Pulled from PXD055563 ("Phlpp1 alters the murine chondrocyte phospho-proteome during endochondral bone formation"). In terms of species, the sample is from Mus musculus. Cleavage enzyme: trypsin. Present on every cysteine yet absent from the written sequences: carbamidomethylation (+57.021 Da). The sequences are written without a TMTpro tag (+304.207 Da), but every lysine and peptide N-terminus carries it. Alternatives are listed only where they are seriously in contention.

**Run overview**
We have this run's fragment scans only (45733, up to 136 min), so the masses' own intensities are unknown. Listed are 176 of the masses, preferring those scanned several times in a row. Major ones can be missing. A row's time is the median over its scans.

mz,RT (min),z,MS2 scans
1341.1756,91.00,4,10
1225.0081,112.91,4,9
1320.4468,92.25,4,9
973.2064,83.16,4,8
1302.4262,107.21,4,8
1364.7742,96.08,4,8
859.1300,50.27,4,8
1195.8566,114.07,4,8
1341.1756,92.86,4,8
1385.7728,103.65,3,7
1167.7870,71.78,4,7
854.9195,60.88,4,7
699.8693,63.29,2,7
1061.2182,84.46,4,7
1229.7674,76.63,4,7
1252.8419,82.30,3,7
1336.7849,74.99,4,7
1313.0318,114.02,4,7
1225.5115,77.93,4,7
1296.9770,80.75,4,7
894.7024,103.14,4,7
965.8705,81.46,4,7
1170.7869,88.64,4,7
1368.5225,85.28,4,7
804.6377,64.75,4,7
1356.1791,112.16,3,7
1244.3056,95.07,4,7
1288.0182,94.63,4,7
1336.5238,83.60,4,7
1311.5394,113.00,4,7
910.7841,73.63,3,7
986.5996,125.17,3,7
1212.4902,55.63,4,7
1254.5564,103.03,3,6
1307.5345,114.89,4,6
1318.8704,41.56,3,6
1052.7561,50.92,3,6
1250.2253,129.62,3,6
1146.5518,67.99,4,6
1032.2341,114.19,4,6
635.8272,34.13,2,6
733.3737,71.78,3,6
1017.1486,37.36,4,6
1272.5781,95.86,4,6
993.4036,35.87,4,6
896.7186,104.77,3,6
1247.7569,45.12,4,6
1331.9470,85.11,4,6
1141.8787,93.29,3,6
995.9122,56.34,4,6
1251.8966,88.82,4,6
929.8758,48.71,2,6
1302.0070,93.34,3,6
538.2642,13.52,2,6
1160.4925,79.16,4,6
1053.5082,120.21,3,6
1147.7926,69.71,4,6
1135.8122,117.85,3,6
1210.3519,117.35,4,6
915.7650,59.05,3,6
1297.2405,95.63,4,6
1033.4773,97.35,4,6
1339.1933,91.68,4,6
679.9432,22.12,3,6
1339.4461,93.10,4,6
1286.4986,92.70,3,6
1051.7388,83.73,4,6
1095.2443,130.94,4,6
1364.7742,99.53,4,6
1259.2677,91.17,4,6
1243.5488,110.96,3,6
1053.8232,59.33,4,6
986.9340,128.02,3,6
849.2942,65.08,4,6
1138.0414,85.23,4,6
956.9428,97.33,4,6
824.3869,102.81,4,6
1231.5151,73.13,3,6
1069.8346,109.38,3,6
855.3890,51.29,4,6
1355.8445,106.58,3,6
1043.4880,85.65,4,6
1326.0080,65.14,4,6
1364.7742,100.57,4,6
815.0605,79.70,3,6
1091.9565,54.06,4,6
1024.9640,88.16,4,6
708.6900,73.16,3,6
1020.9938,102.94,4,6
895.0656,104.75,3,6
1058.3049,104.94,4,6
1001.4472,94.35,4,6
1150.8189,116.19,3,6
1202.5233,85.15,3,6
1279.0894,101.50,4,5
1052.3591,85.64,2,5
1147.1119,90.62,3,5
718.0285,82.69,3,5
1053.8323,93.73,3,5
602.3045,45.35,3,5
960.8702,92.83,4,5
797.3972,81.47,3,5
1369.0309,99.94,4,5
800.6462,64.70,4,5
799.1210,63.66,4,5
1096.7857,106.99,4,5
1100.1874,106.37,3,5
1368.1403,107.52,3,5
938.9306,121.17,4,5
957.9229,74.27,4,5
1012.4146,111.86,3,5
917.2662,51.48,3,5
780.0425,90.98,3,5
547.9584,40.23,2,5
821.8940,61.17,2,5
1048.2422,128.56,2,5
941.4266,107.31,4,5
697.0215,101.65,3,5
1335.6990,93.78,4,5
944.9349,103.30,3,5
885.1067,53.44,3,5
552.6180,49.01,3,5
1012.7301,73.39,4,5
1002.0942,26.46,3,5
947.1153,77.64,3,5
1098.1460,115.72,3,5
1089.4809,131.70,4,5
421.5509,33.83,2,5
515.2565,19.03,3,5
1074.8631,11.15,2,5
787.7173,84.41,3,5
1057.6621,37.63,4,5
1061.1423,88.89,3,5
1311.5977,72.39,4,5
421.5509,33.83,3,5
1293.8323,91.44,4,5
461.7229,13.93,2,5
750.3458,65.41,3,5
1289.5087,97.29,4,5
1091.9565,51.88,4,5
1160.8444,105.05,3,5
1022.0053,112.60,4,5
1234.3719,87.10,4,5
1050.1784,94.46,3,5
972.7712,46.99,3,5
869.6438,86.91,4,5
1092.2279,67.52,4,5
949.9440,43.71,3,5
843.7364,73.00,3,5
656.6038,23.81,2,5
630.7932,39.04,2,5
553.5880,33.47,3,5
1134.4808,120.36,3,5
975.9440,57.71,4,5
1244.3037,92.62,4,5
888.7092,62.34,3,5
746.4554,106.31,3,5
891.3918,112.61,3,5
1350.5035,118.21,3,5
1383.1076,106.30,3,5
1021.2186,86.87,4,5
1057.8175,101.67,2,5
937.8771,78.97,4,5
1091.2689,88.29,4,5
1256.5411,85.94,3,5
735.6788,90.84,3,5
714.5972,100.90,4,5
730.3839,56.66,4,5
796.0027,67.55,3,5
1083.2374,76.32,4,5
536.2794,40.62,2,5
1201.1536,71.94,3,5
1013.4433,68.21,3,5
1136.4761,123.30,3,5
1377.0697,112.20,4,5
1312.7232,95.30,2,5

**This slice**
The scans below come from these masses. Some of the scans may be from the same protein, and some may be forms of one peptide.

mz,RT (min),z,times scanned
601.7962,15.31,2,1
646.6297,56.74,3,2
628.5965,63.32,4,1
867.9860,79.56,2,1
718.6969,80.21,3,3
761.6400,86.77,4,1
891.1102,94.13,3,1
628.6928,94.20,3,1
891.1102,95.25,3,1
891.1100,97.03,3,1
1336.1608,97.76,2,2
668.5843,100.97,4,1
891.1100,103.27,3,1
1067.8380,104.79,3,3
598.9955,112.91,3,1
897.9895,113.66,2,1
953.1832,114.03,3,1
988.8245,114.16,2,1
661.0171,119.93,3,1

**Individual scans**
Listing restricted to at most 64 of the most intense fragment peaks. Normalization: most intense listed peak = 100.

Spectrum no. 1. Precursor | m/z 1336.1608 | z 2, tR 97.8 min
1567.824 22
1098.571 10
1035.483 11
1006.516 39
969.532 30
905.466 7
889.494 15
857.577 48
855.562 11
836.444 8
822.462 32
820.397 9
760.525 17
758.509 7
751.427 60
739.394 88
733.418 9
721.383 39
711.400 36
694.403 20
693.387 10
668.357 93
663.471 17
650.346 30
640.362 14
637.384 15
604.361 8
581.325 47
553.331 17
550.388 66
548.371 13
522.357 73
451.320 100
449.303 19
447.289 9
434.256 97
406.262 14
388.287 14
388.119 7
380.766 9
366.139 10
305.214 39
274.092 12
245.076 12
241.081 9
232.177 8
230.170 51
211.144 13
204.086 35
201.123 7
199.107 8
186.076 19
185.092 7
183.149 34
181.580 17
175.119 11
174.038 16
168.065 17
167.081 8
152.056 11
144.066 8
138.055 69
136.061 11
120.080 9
Interpretation: EFSAPST(ph)PTGTLEFAGGDAK
Estimated confidence: 55%
Runners-up: EFSAPS(ph)TPTGTLEFAGGDAK [45%]
Protein: AHNAK nucleoprotein (Ahnak, E9Q616)
Fragment ions for the leading candidate:
ion	m/z
y1	451.320
b1	434.256
b3	668.357
b4	739.394
y2	522.357
y5	751.427
b2	581.325
b4-H2O	721.383
cleaved tag	305.214
b7-H3PO4	1006.516
a4	711.400
y6	822.462
b3-H2O	650.346
y7	969.532
y13	1567.824
y4	694.403
a2	553.331
y3	637.384
a3	640.362
a1	406.262
y8	1098.571
imm. F	120.080
y5-H2O	733.418
internal PS-H2O	167.081
b5	836.444
internal PT	199.107
internal PS	185.092
b6-H2O	905.466

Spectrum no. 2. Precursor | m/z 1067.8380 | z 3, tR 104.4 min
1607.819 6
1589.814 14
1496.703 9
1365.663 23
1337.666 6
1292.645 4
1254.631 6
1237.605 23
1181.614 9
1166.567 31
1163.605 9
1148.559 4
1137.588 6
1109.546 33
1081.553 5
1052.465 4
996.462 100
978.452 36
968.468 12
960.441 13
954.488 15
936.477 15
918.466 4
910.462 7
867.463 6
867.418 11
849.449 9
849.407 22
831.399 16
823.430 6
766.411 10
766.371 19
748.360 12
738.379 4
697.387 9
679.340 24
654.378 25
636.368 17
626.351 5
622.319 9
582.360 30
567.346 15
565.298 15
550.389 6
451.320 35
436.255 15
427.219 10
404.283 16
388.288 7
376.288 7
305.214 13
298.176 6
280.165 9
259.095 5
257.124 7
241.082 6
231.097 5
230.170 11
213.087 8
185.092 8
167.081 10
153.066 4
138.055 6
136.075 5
Interpretation: MEGGSTEIGAQMPSLEGGLSTS(ph)DMK
Estimated confidence: 90%
Protein: AHNAK nucleoprotein (Ahnak, E9Q616)
Fragment ions:
ion	m/z
b7	996.462
b7-H2O	978.452
y1	451.320
b8	1109.546
b9	1166.567
y2	582.360
b4	679.340
b11	1365.663
b10	1237.605
b6-H2O	849.407
b5	766.371
y6-H3PO4	954.488
b2	565.298
b1	436.255
cleaved tag	305.214
a7	968.468
b5-H2O	748.360
b6	867.418
y4-H3PO4	766.411
internal PS-H2O	167.081
internal PSLE	427.219
b12	1496.703
y9-H3PO4	1181.614
y3	697.387
internal PSL-H2O	280.165
b3	622.319
internal PS	185.092
internal TE-H2O	213.087
internal GAQ	257.124
y5-H3PO4	867.463
a11	1337.666
internal PSL	298.176
y13-H3PO4	1607.819
internal TE	231.097
a8	1081.553
y6	1052.465
b9-H2O	1148.559
a5	738.379

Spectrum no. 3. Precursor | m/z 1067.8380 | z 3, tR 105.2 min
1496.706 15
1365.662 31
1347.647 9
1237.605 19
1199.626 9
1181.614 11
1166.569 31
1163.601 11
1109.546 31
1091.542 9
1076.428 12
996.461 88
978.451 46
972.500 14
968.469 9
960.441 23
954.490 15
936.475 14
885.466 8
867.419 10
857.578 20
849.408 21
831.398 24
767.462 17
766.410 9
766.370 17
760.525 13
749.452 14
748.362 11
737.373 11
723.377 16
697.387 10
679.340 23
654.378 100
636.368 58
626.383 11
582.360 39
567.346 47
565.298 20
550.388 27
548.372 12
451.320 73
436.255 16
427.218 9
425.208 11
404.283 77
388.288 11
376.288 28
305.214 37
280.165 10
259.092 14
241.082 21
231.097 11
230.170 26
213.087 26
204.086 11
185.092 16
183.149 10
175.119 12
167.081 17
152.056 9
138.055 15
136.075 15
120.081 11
The same precursor as scan 2. A modification may sit on another residue here, which would move the fragments between the two sites. The peaks in common include that scan's b8, b9, b10, b11, b12, y1, y2 and y3.
Interpretation: MEGGSTEIGAQMPS(ph)LEGGLSTSDMK
Estimated confidence: 90%
Runners-up: MEGGSTEIGAQMPSLEGGLS(ph)TSDMK [5%]
Protein: AHNAK nucleoprotein (Ahnak, E9Q616)
Fragment ions for the leading candidate:
ion	m/z
b7	996.461
y1	451.320
b7-H2O	978.451
y2	582.360
cleaved tag	305.214
b11	1365.662
b8	1109.546
b9	1166.569
internal TE-H2O	213.087
b4	679.340
b6-H2O	849.408
b2	565.298
b10	1237.605
b5	766.370
b1	436.255
b12	1496.706
y6-H2O	954.490
y6	972.500
internal TE	231.097
b5-H2O	748.362
y9-H2O	1181.614
b6	867.419
y3	697.387
b11-H2O	1347.647
b8-H2O	1091.542
y9	1199.626
y4-H2O	766.410
a7	968.469
y5	885.466

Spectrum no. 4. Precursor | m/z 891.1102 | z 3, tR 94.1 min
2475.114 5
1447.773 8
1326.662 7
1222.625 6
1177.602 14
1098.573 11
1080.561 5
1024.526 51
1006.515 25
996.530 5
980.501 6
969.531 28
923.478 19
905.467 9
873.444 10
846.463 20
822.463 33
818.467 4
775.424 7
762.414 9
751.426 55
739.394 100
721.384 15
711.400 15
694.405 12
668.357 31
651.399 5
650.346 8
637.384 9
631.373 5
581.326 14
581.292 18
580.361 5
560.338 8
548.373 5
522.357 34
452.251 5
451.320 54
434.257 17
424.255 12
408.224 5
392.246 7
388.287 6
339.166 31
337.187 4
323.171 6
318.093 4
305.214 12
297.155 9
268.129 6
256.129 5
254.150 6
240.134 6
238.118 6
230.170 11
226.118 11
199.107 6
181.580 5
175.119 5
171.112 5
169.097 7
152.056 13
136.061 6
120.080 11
Interpretation: EFSAPSTPTGT(ph)LEFAGGDAK
Estimated confidence: 85%
Runners-up: EFSAPSTPT(ph)GTLEFAGGDAK [10%]
Protein: AHNAK nucleoprotein (Ahnak, E9Q616)
Fragment ions for the leading candidate:
ion	m/z
b4	739.394
y5	751.426
y1	451.320
b7	1024.526
y2	522.357
y6	822.463
b3	668.357
y7	969.531
b7-H2O	1006.515
b6	923.478
b1	434.257
b4-H2O	721.384
a4	711.400
b2	581.326
y4	694.405
cleaved tag	305.214
imm. F	120.080
y8	1098.573
b6-H2O	905.467
y3	637.384
b3-H2O	650.346
internal AP	169.097
internal TP	199.107
b9	1222.625
internal SAP-H2O	238.118
y8-H2O	1080.561
internal TP-CO	171.112
a7	996.530
internal SAP	256.129

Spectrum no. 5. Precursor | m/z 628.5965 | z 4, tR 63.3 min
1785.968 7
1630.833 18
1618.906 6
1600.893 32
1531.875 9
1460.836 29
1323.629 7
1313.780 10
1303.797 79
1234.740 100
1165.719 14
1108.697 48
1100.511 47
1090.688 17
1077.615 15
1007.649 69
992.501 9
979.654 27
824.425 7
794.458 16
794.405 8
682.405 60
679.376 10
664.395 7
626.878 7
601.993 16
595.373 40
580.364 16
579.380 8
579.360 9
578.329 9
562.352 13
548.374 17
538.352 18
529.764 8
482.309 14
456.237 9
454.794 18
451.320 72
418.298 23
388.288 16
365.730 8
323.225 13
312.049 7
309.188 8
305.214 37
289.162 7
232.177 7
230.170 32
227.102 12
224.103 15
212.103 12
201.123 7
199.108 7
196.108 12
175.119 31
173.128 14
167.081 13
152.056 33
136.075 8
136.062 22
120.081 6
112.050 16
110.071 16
Interpretation: GKGGVTGS(ph)PEASISGSK
Estimated confidence: 55%
Runners-up: GKGGVTGSPEAS(ph)ISGSK [40%]
Protein: AHNAK nucleoprotein (Ahnak, E9Q616)
Fragment ions for the leading candidate:
ion	m/z
b8-H3PO4	1234.740
y1	451.320
b5	1007.649
y4	682.405
b6	1108.697
y3	595.373
cleaved tag	305.214
b10-H3PO4	1460.836
a5	979.654
y2	538.352
b4++	454.794
b6-H2O	1090.688
b7	1165.719
b11-H3PO4	1531.875
y4-H2O	664.395
b12-H3PO4	1618.906

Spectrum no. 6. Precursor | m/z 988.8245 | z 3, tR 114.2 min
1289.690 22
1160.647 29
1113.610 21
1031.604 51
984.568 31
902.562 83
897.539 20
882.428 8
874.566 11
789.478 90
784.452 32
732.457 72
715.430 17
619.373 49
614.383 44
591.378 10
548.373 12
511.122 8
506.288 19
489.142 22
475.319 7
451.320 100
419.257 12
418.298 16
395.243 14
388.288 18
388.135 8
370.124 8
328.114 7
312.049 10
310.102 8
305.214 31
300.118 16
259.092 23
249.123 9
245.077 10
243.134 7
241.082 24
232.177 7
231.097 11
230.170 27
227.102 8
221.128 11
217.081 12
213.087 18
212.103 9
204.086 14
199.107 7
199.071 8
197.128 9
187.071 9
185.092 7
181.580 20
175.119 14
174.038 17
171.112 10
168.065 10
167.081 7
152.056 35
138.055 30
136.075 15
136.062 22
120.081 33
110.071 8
Interpretation: NSLLGLEEESETFESIS(ph)TYK
Estimated confidence: 95%
Protein: Sulfate transporter (Slc26a2, Q62273)
Fragment ions:
ion	m/z
y1	451.320
b5	789.478
b6	902.562
b4	732.457
b7	1031.604
b3	619.373
y2	614.383
imm. F	120.081
y4-H3PO4	784.452
cleaved tag	305.214
y6-H3PO4	984.568
b8	1160.647
internal EE-H2O	241.082
internal EE	259.092
b9	1289.690
y7-H3PO4	1113.610
y5-H3PO4	897.539
b2	506.288
internal ET-H2O	213.087
y3	715.430
imm. Y	136.075
internal ES	217.081
b1	419.257
internal TF-CO	221.128
internal ET	231.097
a6	874.566
internal LG	171.112
a3	591.378
internal TF	249.123
internal ES-H2O	199.071
internal EEE	388.135
internal EEE-H2O	370.124
y4	882.428
internal LE	243.134

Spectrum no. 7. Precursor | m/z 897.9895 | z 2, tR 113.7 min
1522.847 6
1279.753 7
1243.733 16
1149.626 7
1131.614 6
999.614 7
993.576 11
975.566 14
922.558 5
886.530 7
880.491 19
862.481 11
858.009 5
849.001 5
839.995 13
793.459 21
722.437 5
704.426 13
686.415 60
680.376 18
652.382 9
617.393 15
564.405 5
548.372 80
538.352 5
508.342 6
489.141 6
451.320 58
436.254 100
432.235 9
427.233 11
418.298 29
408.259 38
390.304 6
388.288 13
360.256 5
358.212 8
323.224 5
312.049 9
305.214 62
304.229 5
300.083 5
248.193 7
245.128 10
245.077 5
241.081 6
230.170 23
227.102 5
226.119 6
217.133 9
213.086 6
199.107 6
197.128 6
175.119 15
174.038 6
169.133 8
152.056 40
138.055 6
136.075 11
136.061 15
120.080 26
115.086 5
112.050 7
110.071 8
Interpretation: MPFLSISS(ph)PK
Estimated confidence: 95%
Protein: AHNAK nucleoprotein (Ahnak, E9Q616)
Fragment ions:
ion	m/z
b1	436.254
y2	548.372
cleaved tag	305.214
y1	451.320
a1	408.259
imm. F	120.080
b4	793.459
b5	880.491
b3	680.376
y3-H3PO4	617.393
b6-H2O	975.566
y4-H3PO4	704.426
b6	993.576
b5-H2O	862.481
internal PF	245.128
a3	652.382
internal PF-CO	217.133
internal PFL	358.212
b8-H3PO4	1149.626
precursor-H3PO4++	849.001

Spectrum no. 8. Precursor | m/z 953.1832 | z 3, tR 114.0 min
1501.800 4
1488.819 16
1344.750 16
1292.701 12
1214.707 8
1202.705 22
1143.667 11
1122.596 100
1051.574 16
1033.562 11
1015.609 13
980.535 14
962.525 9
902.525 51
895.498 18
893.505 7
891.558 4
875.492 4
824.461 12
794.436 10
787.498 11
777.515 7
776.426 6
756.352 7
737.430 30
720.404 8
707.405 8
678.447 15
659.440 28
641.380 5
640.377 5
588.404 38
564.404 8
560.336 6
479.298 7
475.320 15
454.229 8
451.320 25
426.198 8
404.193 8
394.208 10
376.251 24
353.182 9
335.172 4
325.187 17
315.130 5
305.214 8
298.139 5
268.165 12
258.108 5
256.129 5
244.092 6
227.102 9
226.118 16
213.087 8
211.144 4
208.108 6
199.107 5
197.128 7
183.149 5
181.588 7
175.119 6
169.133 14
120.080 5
Interpretation: APSFSVSAPQVS(ph)IPDVNVNLK
Estimated confidence: 99%
Protein: AHNAK nucleoprotein (Ahnak, E9Q616)
Fragment ions:
ion	m/z
y1	451.320
b1	376.251
y8	1202.705
internal PQV	325.187
b8	1051.574
y3	678.447
b7	980.535
b8-H2O	1033.562
b5	794.436
b7-H2O	962.525
y2	564.404
internal PDVN	426.198
b4	707.405
cleaved tag	305.214
b6	893.505
y4	777.515
b3	560.336
b5-H2O	776.426
imm. F	120.080
internal SAP	256.129
y5	891.558
b6-H2O	875.492

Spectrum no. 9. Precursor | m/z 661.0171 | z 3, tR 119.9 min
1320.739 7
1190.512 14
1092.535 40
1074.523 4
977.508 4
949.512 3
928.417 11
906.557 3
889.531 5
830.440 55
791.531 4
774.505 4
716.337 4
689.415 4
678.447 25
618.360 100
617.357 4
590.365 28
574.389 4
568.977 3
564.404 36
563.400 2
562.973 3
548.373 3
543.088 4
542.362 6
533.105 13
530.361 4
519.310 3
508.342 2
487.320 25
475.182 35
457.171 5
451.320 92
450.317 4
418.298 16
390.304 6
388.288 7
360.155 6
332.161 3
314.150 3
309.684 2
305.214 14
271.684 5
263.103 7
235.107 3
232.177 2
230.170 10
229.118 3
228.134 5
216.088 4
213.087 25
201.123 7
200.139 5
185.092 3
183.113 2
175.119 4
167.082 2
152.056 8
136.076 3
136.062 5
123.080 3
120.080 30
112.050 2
Interpretation: IS(ph)MPDFDLNLK
Estimated confidence: 99%
Protein: AHNAK nucleoprotein (Ahnak, E9Q616)
Fragment ions:
ion	m/z
b3-H3PO4	618.360
y1	451.320
b5-H3PO4	830.440
b7-H3PO4	1092.535
y2	564.404
internal PDFD	475.182
imm. F	120.080
internal PD	213.087
y3	678.447
b2-H3PO4	487.320
b1	418.298
cleaved tag	305.214
b7	1190.512
b5	928.417
internal DL-CO	201.123
internal DF	263.103
internal PDF	360.155
a1	390.304
internal LN	228.134
internal LN-CO	200.139
y5-NH3	889.531
b3	716.337
y4-NH3	774.505
b6-H3PO4	977.508
y4	791.531
internal PD-CO	185.092
internal DL	229.118
y5	906.557
internal DF-CO	235.107

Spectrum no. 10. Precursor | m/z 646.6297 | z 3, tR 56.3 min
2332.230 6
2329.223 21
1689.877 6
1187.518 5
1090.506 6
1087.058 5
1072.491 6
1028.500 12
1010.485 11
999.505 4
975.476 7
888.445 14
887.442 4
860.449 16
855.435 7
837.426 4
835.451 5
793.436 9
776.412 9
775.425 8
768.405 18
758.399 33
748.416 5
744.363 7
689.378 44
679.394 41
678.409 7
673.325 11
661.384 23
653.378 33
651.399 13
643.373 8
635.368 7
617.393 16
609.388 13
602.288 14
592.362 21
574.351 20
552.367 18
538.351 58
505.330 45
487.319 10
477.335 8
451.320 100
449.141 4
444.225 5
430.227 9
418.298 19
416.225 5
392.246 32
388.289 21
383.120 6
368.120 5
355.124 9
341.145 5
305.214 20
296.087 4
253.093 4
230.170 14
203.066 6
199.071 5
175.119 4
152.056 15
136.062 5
Interpretation: LSSSSS(ph)NDS(ph)GTK
Estimated confidence: 65%
Runners-up: LSSSS(ph)SNDS(ph)GTK [30%]
Protein: AHNAK nucleoprotein (Ahnak, E9Q616)
Fragment ions for the leading candidate:
ion	m/z
y1	451.320
b2	505.330
b4	679.394
b4-H2O	661.384
b3	592.362
b3-H2O	574.351
cleaved tag	305.214
b1	418.298
y2	552.367
a4	651.399
y3	609.388
b2-H2O	487.319
y5-H3PO4	793.436
a2	477.335
y4-H3PO4	678.409
b5-H2O	748.416
b6-H3PO4	835.451

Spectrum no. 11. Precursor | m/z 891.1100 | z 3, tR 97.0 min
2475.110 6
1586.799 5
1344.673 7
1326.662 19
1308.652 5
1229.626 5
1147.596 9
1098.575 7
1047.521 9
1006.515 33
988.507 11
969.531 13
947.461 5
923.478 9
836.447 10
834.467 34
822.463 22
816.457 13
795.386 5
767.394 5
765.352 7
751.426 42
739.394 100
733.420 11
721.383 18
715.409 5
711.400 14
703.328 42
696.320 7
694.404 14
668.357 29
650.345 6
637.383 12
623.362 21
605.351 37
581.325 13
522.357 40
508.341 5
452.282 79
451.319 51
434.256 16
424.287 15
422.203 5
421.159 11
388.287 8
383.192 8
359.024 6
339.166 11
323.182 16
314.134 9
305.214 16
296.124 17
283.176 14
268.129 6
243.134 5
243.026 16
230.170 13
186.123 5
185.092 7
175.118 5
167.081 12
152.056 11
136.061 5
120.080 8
Same precursor as scan 4, but 3 min later. A modification may sit on another residue here, which would move the fragments between the two sites. The peaks in common include scan 4's y1, y2, y3, y4, y5, y6, y7 and y8.
Interpretation: EFSAPST(ph)PTGTLEFAGGDAK
Estimated confidence: 85%
Runners-up: EFSAPSTPT(ph)GTLEFAGGDAK [5%]; EFSAPSTPTGT(ph)LEFAGGDAK [5%]
Protein: AHNAK nucleoprotein (Ahnak, E9Q616)
Fragment ions for the leading candidate:
ion	m/z
b4	739.394
y1	451.319
y5	751.426
y2	522.357
b7-H3PO4	1006.515
b3	668.357
y6	822.463
b4-H2O	721.383
b1	434.256
cleaved tag	305.214
a4	711.400
y4	694.404
b2	581.325
y7	969.531
internal PS-H2O	167.081
y3	637.383
y5-H2O	733.420
b5	836.447
b6	923.478
imm. F	120.080
y8	1098.575
internal PS	185.092
b3-H2O	650.345
internal LE	243.134

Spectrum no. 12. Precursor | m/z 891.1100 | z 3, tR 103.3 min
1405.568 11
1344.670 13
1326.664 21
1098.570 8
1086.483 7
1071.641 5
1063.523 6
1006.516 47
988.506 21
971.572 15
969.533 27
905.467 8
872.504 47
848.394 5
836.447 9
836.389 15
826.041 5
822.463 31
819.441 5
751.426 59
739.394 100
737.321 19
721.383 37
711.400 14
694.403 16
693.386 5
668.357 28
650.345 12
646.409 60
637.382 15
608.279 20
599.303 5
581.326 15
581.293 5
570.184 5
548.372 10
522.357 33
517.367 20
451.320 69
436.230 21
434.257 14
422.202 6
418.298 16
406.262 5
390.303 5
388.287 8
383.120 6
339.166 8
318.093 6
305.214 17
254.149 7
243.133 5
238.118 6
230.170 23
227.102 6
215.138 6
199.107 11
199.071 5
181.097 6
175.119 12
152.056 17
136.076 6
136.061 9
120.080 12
The same precursor as scan 11, but 6 min later. A modification may sit on another residue here, which would move the fragments between the two sites. Recurring here: scan 11's y1, y2, y3, y4, y5, y6, y7 and y8.
Interpretation: EFSAPS(ph)TPTGTLEFAGGDAK
Estimated confidence: 50%
Runners-up: EFSAPST(ph)PTGTLEFAGGDAK [45%]
Protein: AHNAK nucleoprotein (Ahnak, E9Q616)
Fragment ions for the leading candidate:
ion	m/z
b4	739.394
y1	451.320
y5	751.426
b7-H3PO4	1006.516
b4-H2O	721.383
y2	522.357
y6	822.463
b3	668.357
y7	969.533
cleaved tag	305.214
y4	694.403
y3	637.382
b2	581.326
b1	434.257
a4	711.400
imm. F	120.080
b3-H2O	650.345
internal TP	199.107
b5	836.447
y8	1098.570
b6-H3PO4	905.467
b7-H2O	1086.483
internal TP-H2O	181.097
internal TL	215.138
internal PTGTLE	599.303
a1	406.262
internal LE	243.133

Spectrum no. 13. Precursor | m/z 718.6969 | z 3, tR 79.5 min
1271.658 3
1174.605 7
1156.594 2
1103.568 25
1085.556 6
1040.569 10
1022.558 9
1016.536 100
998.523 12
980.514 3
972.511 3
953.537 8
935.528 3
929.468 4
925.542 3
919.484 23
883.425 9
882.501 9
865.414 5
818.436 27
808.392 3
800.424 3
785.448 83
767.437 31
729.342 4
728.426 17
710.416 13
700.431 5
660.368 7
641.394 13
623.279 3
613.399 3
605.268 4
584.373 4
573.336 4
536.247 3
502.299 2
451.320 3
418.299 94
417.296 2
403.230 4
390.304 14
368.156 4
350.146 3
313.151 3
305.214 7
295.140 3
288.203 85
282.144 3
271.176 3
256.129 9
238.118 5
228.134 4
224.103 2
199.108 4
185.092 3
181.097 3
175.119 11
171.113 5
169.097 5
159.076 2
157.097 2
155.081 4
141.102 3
Interpretation: LPS(ph)GSGPASPTTGSAVDIR
Estimated confidence: 95%
Protein: AHNAK nucleoprotein (Ahnak, E9Q616)
Fragment ions:
ion	m/z
y10	1016.536
b1	418.299
y2	288.203
b6-H3PO4	785.448
y8	818.436
y11	1103.568
y9	919.484
b5-H3PO4	728.426
a1	390.304
b4-H3PO4	641.394
y10-H2O	998.523
y1	175.119
b9-H3PO4	1040.569
b6	883.425
b7-H3PO4	882.501
internal PAS	256.129
b8-H3PO4	953.537
y6	660.368
cleaved tag	305.214
y12	1174.605
y11-H2O	1085.556
internal PAS-H2O	238.118
internal PA	169.097
internal AV	171.113
b6-H2O	865.414
y3	403.230
y5	573.336
b3-H3PO4	584.373
internal GP	155.081
internal PT	199.108
internal PA-CO	141.102
internal PT-H2O	181.097
y13	1271.658
y8-H2O	800.424
internal SP	185.092
b5-H2O	808.392
y2-NH3	271.176
internal SGPA	313.151
internal SP-CO	157.097
y12-H2O	1156.594
y4	502.299
internal AS	159.076

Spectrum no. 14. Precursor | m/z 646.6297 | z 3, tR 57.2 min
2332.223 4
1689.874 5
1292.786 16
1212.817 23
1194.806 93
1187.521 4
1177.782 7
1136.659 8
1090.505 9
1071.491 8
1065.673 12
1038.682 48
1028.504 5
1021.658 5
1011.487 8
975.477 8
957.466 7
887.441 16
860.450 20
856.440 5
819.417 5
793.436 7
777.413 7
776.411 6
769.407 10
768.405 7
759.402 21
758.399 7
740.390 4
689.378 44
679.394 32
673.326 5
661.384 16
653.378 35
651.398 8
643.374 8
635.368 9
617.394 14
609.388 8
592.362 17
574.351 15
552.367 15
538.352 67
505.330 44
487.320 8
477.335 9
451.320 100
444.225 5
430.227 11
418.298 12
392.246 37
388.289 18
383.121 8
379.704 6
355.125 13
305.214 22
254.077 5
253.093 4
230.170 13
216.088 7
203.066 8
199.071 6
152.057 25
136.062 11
Interpretation: LSSSSS(ph)NDS(ph)GTK
Estimated confidence: 40%
Runners-up: LSSSS(ph)SNDS(ph)GTK [35%]; LSSSS(ph)S(ph)NDSGTK [15%]
Protein: AHNAK nucleoprotein (Ahnak, E9Q616)
Fragment ions for the leading candidate:
ion	m/z
y1	451.320
b2	505.330
b4	679.394
cleaved tag	305.214
b3	592.362
b4-H2O	661.384
b3-H2O	574.351
y2	552.367
b1	418.298
a2	477.335
a4	651.398
y3	609.388
b2-H2O	487.320
y5-H3PO4	793.436

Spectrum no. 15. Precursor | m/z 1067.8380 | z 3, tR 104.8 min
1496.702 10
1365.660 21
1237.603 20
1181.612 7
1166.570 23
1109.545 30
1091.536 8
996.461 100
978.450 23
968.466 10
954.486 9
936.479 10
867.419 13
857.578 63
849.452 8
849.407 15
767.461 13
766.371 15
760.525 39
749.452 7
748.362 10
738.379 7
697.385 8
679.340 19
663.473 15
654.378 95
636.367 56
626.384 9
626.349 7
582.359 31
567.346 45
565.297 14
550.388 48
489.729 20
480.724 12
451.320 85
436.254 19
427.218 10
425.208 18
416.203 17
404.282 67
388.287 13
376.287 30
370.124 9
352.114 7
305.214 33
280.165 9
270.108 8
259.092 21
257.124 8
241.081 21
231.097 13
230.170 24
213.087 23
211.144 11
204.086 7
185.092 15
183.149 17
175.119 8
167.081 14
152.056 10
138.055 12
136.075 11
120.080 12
Interpretation: MEGGSTEIGAQMPSLEGGLSTS(ph)DMK
Estimated confidence: 40%
Runners-up: MEGGSTEIGAQMPSLEGGLS(ph)TSDMK [35%]; MEGGSTEIGAQMPSLEGGLST(ph)SDMK [25%]
Protein: AHNAK nucleoprotein (Ahnak, E9Q616)
Fragment ions for the leading candidate:
ion	m/z
b7	996.461
y1	451.320
cleaved tag	305.214
y2	582.359
b8	1109.545
b9	1166.570
b7-H2O	978.450
b11	1365.660
b10	1237.603
b1	436.254
b4	679.340
b6-H2O	849.407
b5	766.371
b2	565.297
b6	867.419
b5-H2O	748.362
internal PSLE	427.218
a7	968.466
b12	1496.702
y6-H3PO4	954.486
internal GAQ	257.124
y3	697.385
b8-H2O	1091.536
a5	738.379
y9-H3PO4	1181.612

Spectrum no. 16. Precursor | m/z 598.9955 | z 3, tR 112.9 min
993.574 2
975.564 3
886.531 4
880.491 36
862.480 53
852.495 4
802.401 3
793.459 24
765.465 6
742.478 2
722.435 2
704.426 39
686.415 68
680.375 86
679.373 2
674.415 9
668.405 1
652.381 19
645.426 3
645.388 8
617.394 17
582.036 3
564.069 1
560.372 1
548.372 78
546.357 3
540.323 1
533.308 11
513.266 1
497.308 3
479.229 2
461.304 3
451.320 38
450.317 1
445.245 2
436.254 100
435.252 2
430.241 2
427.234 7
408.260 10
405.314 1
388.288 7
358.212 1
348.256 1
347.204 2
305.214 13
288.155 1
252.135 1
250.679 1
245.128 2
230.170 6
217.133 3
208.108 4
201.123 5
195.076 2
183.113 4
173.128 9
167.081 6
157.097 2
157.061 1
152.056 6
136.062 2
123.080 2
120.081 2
The same neutral mass as scan 7, at another charge. Recurring here: scan 7's b1, b3, b4, b5, b6, y1 and y2.
Interpretation: MPFLSISS(ph)PK
Estimated confidence: 95%
Protein: AHNAK nucleoprotein (Ahnak, E9Q616)
Fragment ions:
ion	m/z
b1	436.254
b3	680.375
y2	548.372
b5-H2O	862.480
y4-H3PO4	704.426
y1	451.320
b5	880.491
b4	793.459
a3	652.381
y3-H3PO4	617.394
cleaved tag	305.214
b2	533.308
a1	408.260
internal LS-CO	173.128
a4	765.465
internal LS	201.123
internal LS-H2O	183.113
a5	852.495
internal PF-CO	217.133
y4	802.401
b6-H2O	975.564
internal PF	245.128
b6	993.574
internal PFLS	445.245
imm. F	120.081
internal SIS	288.155
internal PFL	358.212

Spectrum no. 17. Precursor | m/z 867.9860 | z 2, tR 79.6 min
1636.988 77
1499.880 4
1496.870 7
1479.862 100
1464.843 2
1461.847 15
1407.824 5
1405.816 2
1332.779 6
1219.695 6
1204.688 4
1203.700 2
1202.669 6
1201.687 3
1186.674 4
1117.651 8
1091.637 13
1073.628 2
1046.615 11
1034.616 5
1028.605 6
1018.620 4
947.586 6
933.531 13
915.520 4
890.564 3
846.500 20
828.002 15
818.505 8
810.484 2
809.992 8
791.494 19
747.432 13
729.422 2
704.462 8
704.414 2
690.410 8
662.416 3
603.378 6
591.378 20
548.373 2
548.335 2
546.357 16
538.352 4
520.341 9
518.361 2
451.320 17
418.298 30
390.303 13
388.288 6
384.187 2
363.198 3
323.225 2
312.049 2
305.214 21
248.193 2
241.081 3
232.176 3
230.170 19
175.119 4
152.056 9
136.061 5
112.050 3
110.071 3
Interpretation: LQGSGVSLAS(ph)K
Estimated confidence: 99%
Protein: AHNAK nucleoprotein (Ahnak, E9Q616)
Fragment ions:
ion	m/z
b1	418.298
cleaved tag	305.214
b6	846.500
y3-H3PO4	591.378
y5-H3PO4	791.494
y1	451.320
b2	546.357
b7	933.531
y9-H3PO4	1091.637
a1	390.303
b5	747.432
b8	1046.615
y2-H3PO4	520.341
a6	818.505
b9	1117.651
y4-H3PO4	704.462
b4	690.410
b3	603.378
y7-H3PO4	947.586
b8-H2O	1028.605
y10-H3PO4	1219.695
y8-H3PO4	1034.616
b10-H3PO4	1186.674
b7-H2O	915.520
a8	1018.620
a4	662.416
y6-H3PO4	890.564
a2	518.361
b5-H2O	729.422

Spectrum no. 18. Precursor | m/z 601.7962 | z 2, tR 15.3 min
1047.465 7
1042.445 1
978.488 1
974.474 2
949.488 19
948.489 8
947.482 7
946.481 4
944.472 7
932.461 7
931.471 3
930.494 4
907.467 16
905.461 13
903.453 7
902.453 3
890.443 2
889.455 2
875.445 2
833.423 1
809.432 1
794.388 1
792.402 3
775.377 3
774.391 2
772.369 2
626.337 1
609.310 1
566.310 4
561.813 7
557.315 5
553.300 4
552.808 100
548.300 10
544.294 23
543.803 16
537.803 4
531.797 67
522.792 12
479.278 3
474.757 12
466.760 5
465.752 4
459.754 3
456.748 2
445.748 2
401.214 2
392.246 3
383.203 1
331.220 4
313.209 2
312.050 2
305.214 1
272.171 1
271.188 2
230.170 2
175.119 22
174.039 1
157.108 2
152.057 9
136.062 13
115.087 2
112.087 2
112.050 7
Interpretation: SSS(ph)PERR
Estimated confidence: 98%
Protein: Glucocorticoid-induced transcript 1 protein (Glcci1, Q8K3I9)
Fragment ions:
ion	m/z
precursor-H3PO4++	552.808
y1	175.119
b3-H3PO4	548.300
y4	557.315
b6-H3PO4	930.494
y2	331.220
b6-H3PO4++	465.752
b1	392.246
b2	479.278
b5-H3PO4	774.391
imm. R-NH3	112.087
y2-H2O	313.209
y1-H2O	157.108
y5-H3PO4	626.337
internal PER	383.203
cleaved tag	305.214

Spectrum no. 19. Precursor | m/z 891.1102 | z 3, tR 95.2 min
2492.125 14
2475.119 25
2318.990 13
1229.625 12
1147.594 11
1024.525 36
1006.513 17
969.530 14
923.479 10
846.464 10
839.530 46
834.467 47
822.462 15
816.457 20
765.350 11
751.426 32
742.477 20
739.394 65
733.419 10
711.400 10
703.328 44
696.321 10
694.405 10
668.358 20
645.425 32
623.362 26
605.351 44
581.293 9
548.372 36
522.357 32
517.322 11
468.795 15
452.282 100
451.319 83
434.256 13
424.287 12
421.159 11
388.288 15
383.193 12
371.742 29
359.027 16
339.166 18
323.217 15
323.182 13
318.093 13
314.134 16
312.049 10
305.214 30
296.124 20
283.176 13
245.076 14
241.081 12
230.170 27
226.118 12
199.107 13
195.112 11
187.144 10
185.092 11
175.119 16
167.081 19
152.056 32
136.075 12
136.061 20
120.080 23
The same precursor as scan 4. The peaks in common include scan 4's b6, b7, y1, y2, y4, y5, y6 and y7.
Interpretation: EFSAPSTPTGT(ph)LEFAGGDAK
Estimated confidence: 65%
Runners-up: EFSAPSTPT(ph)GTLEFAGGDAK [30%]
Protein: AHNAK nucleoprotein (Ahnak, E9Q616)
Fragment ions for the leading candidate:
ion	m/z
y1	451.319
b4	739.394
b7	1024.525
y5	751.426
y2	522.357
cleaved tag	305.214
imm. F	120.080
b3	668.358
b7-H2O	1006.513
y6	822.462
y7	969.530
b1	434.256
internal PSTP	383.193
b6	923.479
y4	694.405
y5-H2O	733.419
a4	711.400

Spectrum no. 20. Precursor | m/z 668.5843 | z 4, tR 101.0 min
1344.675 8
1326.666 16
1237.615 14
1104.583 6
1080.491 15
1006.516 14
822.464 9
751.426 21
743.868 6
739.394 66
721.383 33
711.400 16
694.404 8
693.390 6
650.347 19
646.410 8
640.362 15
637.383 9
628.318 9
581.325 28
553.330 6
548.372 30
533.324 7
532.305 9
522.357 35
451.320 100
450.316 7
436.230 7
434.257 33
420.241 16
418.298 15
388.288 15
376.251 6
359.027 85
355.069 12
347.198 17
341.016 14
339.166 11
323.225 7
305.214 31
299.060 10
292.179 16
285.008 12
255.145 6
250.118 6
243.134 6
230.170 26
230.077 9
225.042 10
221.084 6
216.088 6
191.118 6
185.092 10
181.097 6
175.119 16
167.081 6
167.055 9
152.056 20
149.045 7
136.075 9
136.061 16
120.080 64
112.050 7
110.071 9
The same neutral mass as scan 11, at another charge, but 4 min later. Recurring here: scan 11's b2, b4, y1, y2, y3, y4, y5 and y6.
Interpretation: EFSAPST(ph)PTGTLEFAGGDAK
Estimated confidence: 50%
Runners-up: EFSAPS(ph)TPTGTLEFAGGDAK [35%]; EFSAPSTPTGT(ph)LEFAGGDAK [5%]; EFSAPSTPT(ph)GTLEFAGGDAK [5%]
Protein: AHNAK nucleoprotein (Ahnak, E9Q616)
Fragment ions for the leading candidate:
ion	m/z
y1	451.320
b4	739.394
imm. F	120.080
y2	522.357
b4-H2O	721.383
b1	434.257
cleaved tag	305.214
b2	581.325
y5	751.426
b3-H2O	650.347
a4	711.400
a3	640.362
b7-H3PO4	1006.516
internal PS	185.092
y6	822.464
y3	637.383
internal GGD	230.077
y4	694.404
a2	553.330
internal PS-H2O	167.081
internal LE	243.134

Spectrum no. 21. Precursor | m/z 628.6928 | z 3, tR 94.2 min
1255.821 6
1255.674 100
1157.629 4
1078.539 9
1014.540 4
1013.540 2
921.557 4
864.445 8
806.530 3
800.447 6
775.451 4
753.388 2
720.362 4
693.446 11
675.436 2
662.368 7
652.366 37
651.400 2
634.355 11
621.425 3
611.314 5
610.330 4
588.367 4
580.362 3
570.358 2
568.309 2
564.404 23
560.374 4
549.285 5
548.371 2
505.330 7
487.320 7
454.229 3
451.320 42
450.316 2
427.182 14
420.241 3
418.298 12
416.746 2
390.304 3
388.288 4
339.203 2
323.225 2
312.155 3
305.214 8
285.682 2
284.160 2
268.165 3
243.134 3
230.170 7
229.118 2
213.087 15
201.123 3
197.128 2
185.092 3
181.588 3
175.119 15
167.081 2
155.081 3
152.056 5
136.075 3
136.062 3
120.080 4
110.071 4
Interpretation: ISM(ox)PDVDLELK
Estimated confidence: 99%
Protein: AHNAK nucleoprotein (Ahnak, E9Q616)
Fragment ions:
ion	m/z
y1	451.320
b3	652.366
y2	564.404
internal PDVD	427.182
b1	418.298
b3-H2O	634.355
y3	693.446
b7	1078.539
cleaved tag	305.214
b5	864.445
b2-H2O	487.320
b2	505.330
b5-CH4SO	800.447
b3-CH4SO	588.367
b7-CH4SO	1014.540
y5	921.557
a1	390.304
y4	806.530
internal PDV	312.155
y3-H2O	675.436

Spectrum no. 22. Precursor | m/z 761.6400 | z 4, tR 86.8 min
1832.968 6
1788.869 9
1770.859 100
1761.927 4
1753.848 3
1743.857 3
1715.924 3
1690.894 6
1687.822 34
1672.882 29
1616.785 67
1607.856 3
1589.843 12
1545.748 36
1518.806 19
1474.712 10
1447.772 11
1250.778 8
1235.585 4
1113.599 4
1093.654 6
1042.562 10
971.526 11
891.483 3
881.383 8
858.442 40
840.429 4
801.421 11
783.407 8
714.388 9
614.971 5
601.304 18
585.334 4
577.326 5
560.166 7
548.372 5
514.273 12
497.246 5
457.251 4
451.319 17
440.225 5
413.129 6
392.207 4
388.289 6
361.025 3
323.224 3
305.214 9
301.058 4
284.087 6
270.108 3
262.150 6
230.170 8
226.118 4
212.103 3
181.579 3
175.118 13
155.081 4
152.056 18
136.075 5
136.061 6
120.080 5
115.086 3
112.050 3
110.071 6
Interpretation: GSQHS(ph)PTRPAAAAATAAAALGSLSGPGGAR
Estimated confidence: 98%
Protein: a variant or close relative of Glucocorticoid-induced transcript 1 protein (Glcci1, Q8K3I9)
Fragment ions:
ion	m/z
b15-H2O	1770.859
b13	1616.785
y10	858.442
b12	1545.748
b14	1687.822
b13-H3PO4	1518.806
y7	601.304
y1	175.118
b14-H3PO4	1589.843
y6	514.273
b12-H3PO4	1447.772
y9	801.421
y11	971.526
b11	1474.712
y12	1042.562
b4	714.388
cleaved tag	305.214
b15	1788.869
b5-H3PO4	783.407
b5	881.383
imm. H	110.071
b15-H3PO4	1690.894
b17-H3PO4	1832.968
y6-NH3	497.246
y5-NH3	440.225
b3	577.326
internal GP	155.081
y13	1113.599
b16-H3PO4	1761.927
y5	457.251
b8	1235.585
b5-H3PO4++	392.207
y10-H2O	840.429
internal GPG	212.103

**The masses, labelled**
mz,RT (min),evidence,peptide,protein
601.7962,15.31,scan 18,SSS(ph)PERR,Glcci1
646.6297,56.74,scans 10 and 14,LSSSSS(ph)NDS(ph)GTK (site uncertain),Ahnak
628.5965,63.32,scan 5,GKGGVTGS(ph)PEASISGSK (site uncertain),Ahnak
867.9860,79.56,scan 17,LQGSGVSLAS(ph)K,Ahnak
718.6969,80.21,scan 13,LPS(ph)GSGPASPTTGSAVDIR,Ahnak
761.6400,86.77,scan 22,GSQHS(ph)PTRPAAAAATAAAALGSLSGPGGAR,a variant or close relative of Glcci1
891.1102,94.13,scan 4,EFSAPSTPTGT(ph)LEFAGGDAK (site uncertain),Ahnak
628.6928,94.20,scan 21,ISM(ox)PDVDLELK,Ahnak
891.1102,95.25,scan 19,EFSAPSTPTGT(ph)LEFAGGDAK (site uncertain),Ahnak
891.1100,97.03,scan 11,EFSAPST(ph)PTGTLEFAGGDAK (site uncertain),Ahnak
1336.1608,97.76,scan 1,EFSAPST(ph)PTGTLEFAGGDAK (site uncertain),Ahnak
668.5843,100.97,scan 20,EFSAPST(ph)PTGTLEFAGGDAK (site uncertain),Ahnak
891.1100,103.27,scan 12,EFSAPS(ph)TPTGTLEFAGGDAK (site uncertain),Ahnak
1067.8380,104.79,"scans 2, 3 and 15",MEGGSTEIGAQMPS(ph)LEGGLSTSDMK (site uncertain),Ahnak
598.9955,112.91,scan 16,MPFLSISS(ph)PK,Ahnak
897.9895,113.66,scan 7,MPFLSISS(ph)PK,Ahnak
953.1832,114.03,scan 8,APSFSVSAPQVS(ph)IPDVNVNLK,Ahnak
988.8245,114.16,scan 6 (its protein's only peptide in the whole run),NSLLGLEEESETFESIS(ph)TYK,Slc26a2 (rests on one peptide)
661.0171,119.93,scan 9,IS(ph)MPDFDLNLK,Ahnak

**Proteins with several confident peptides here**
- Scans 1, 2, 3, 4, 5, 7, 8, 9, 10, 11, 12, 13, 14, 15, 16, 17, 19, 20 and 21: 10 peptides of AHNAK nucleoprotein (Ahnak, E9Q616). These scans cover residues 209-227, 3133-3142, 4237-4247, 4627-4637, 4964-4984, 5028-5052, 5497-5513, 5561-5580, 5614-5624 and 5628-5639 of its 5656 residues.
- Scans 18 and 22: 2 peptides of Glucocorticoid-induced transcript 1 protein (Glcci1, Q8K3I9) or of its close relatives.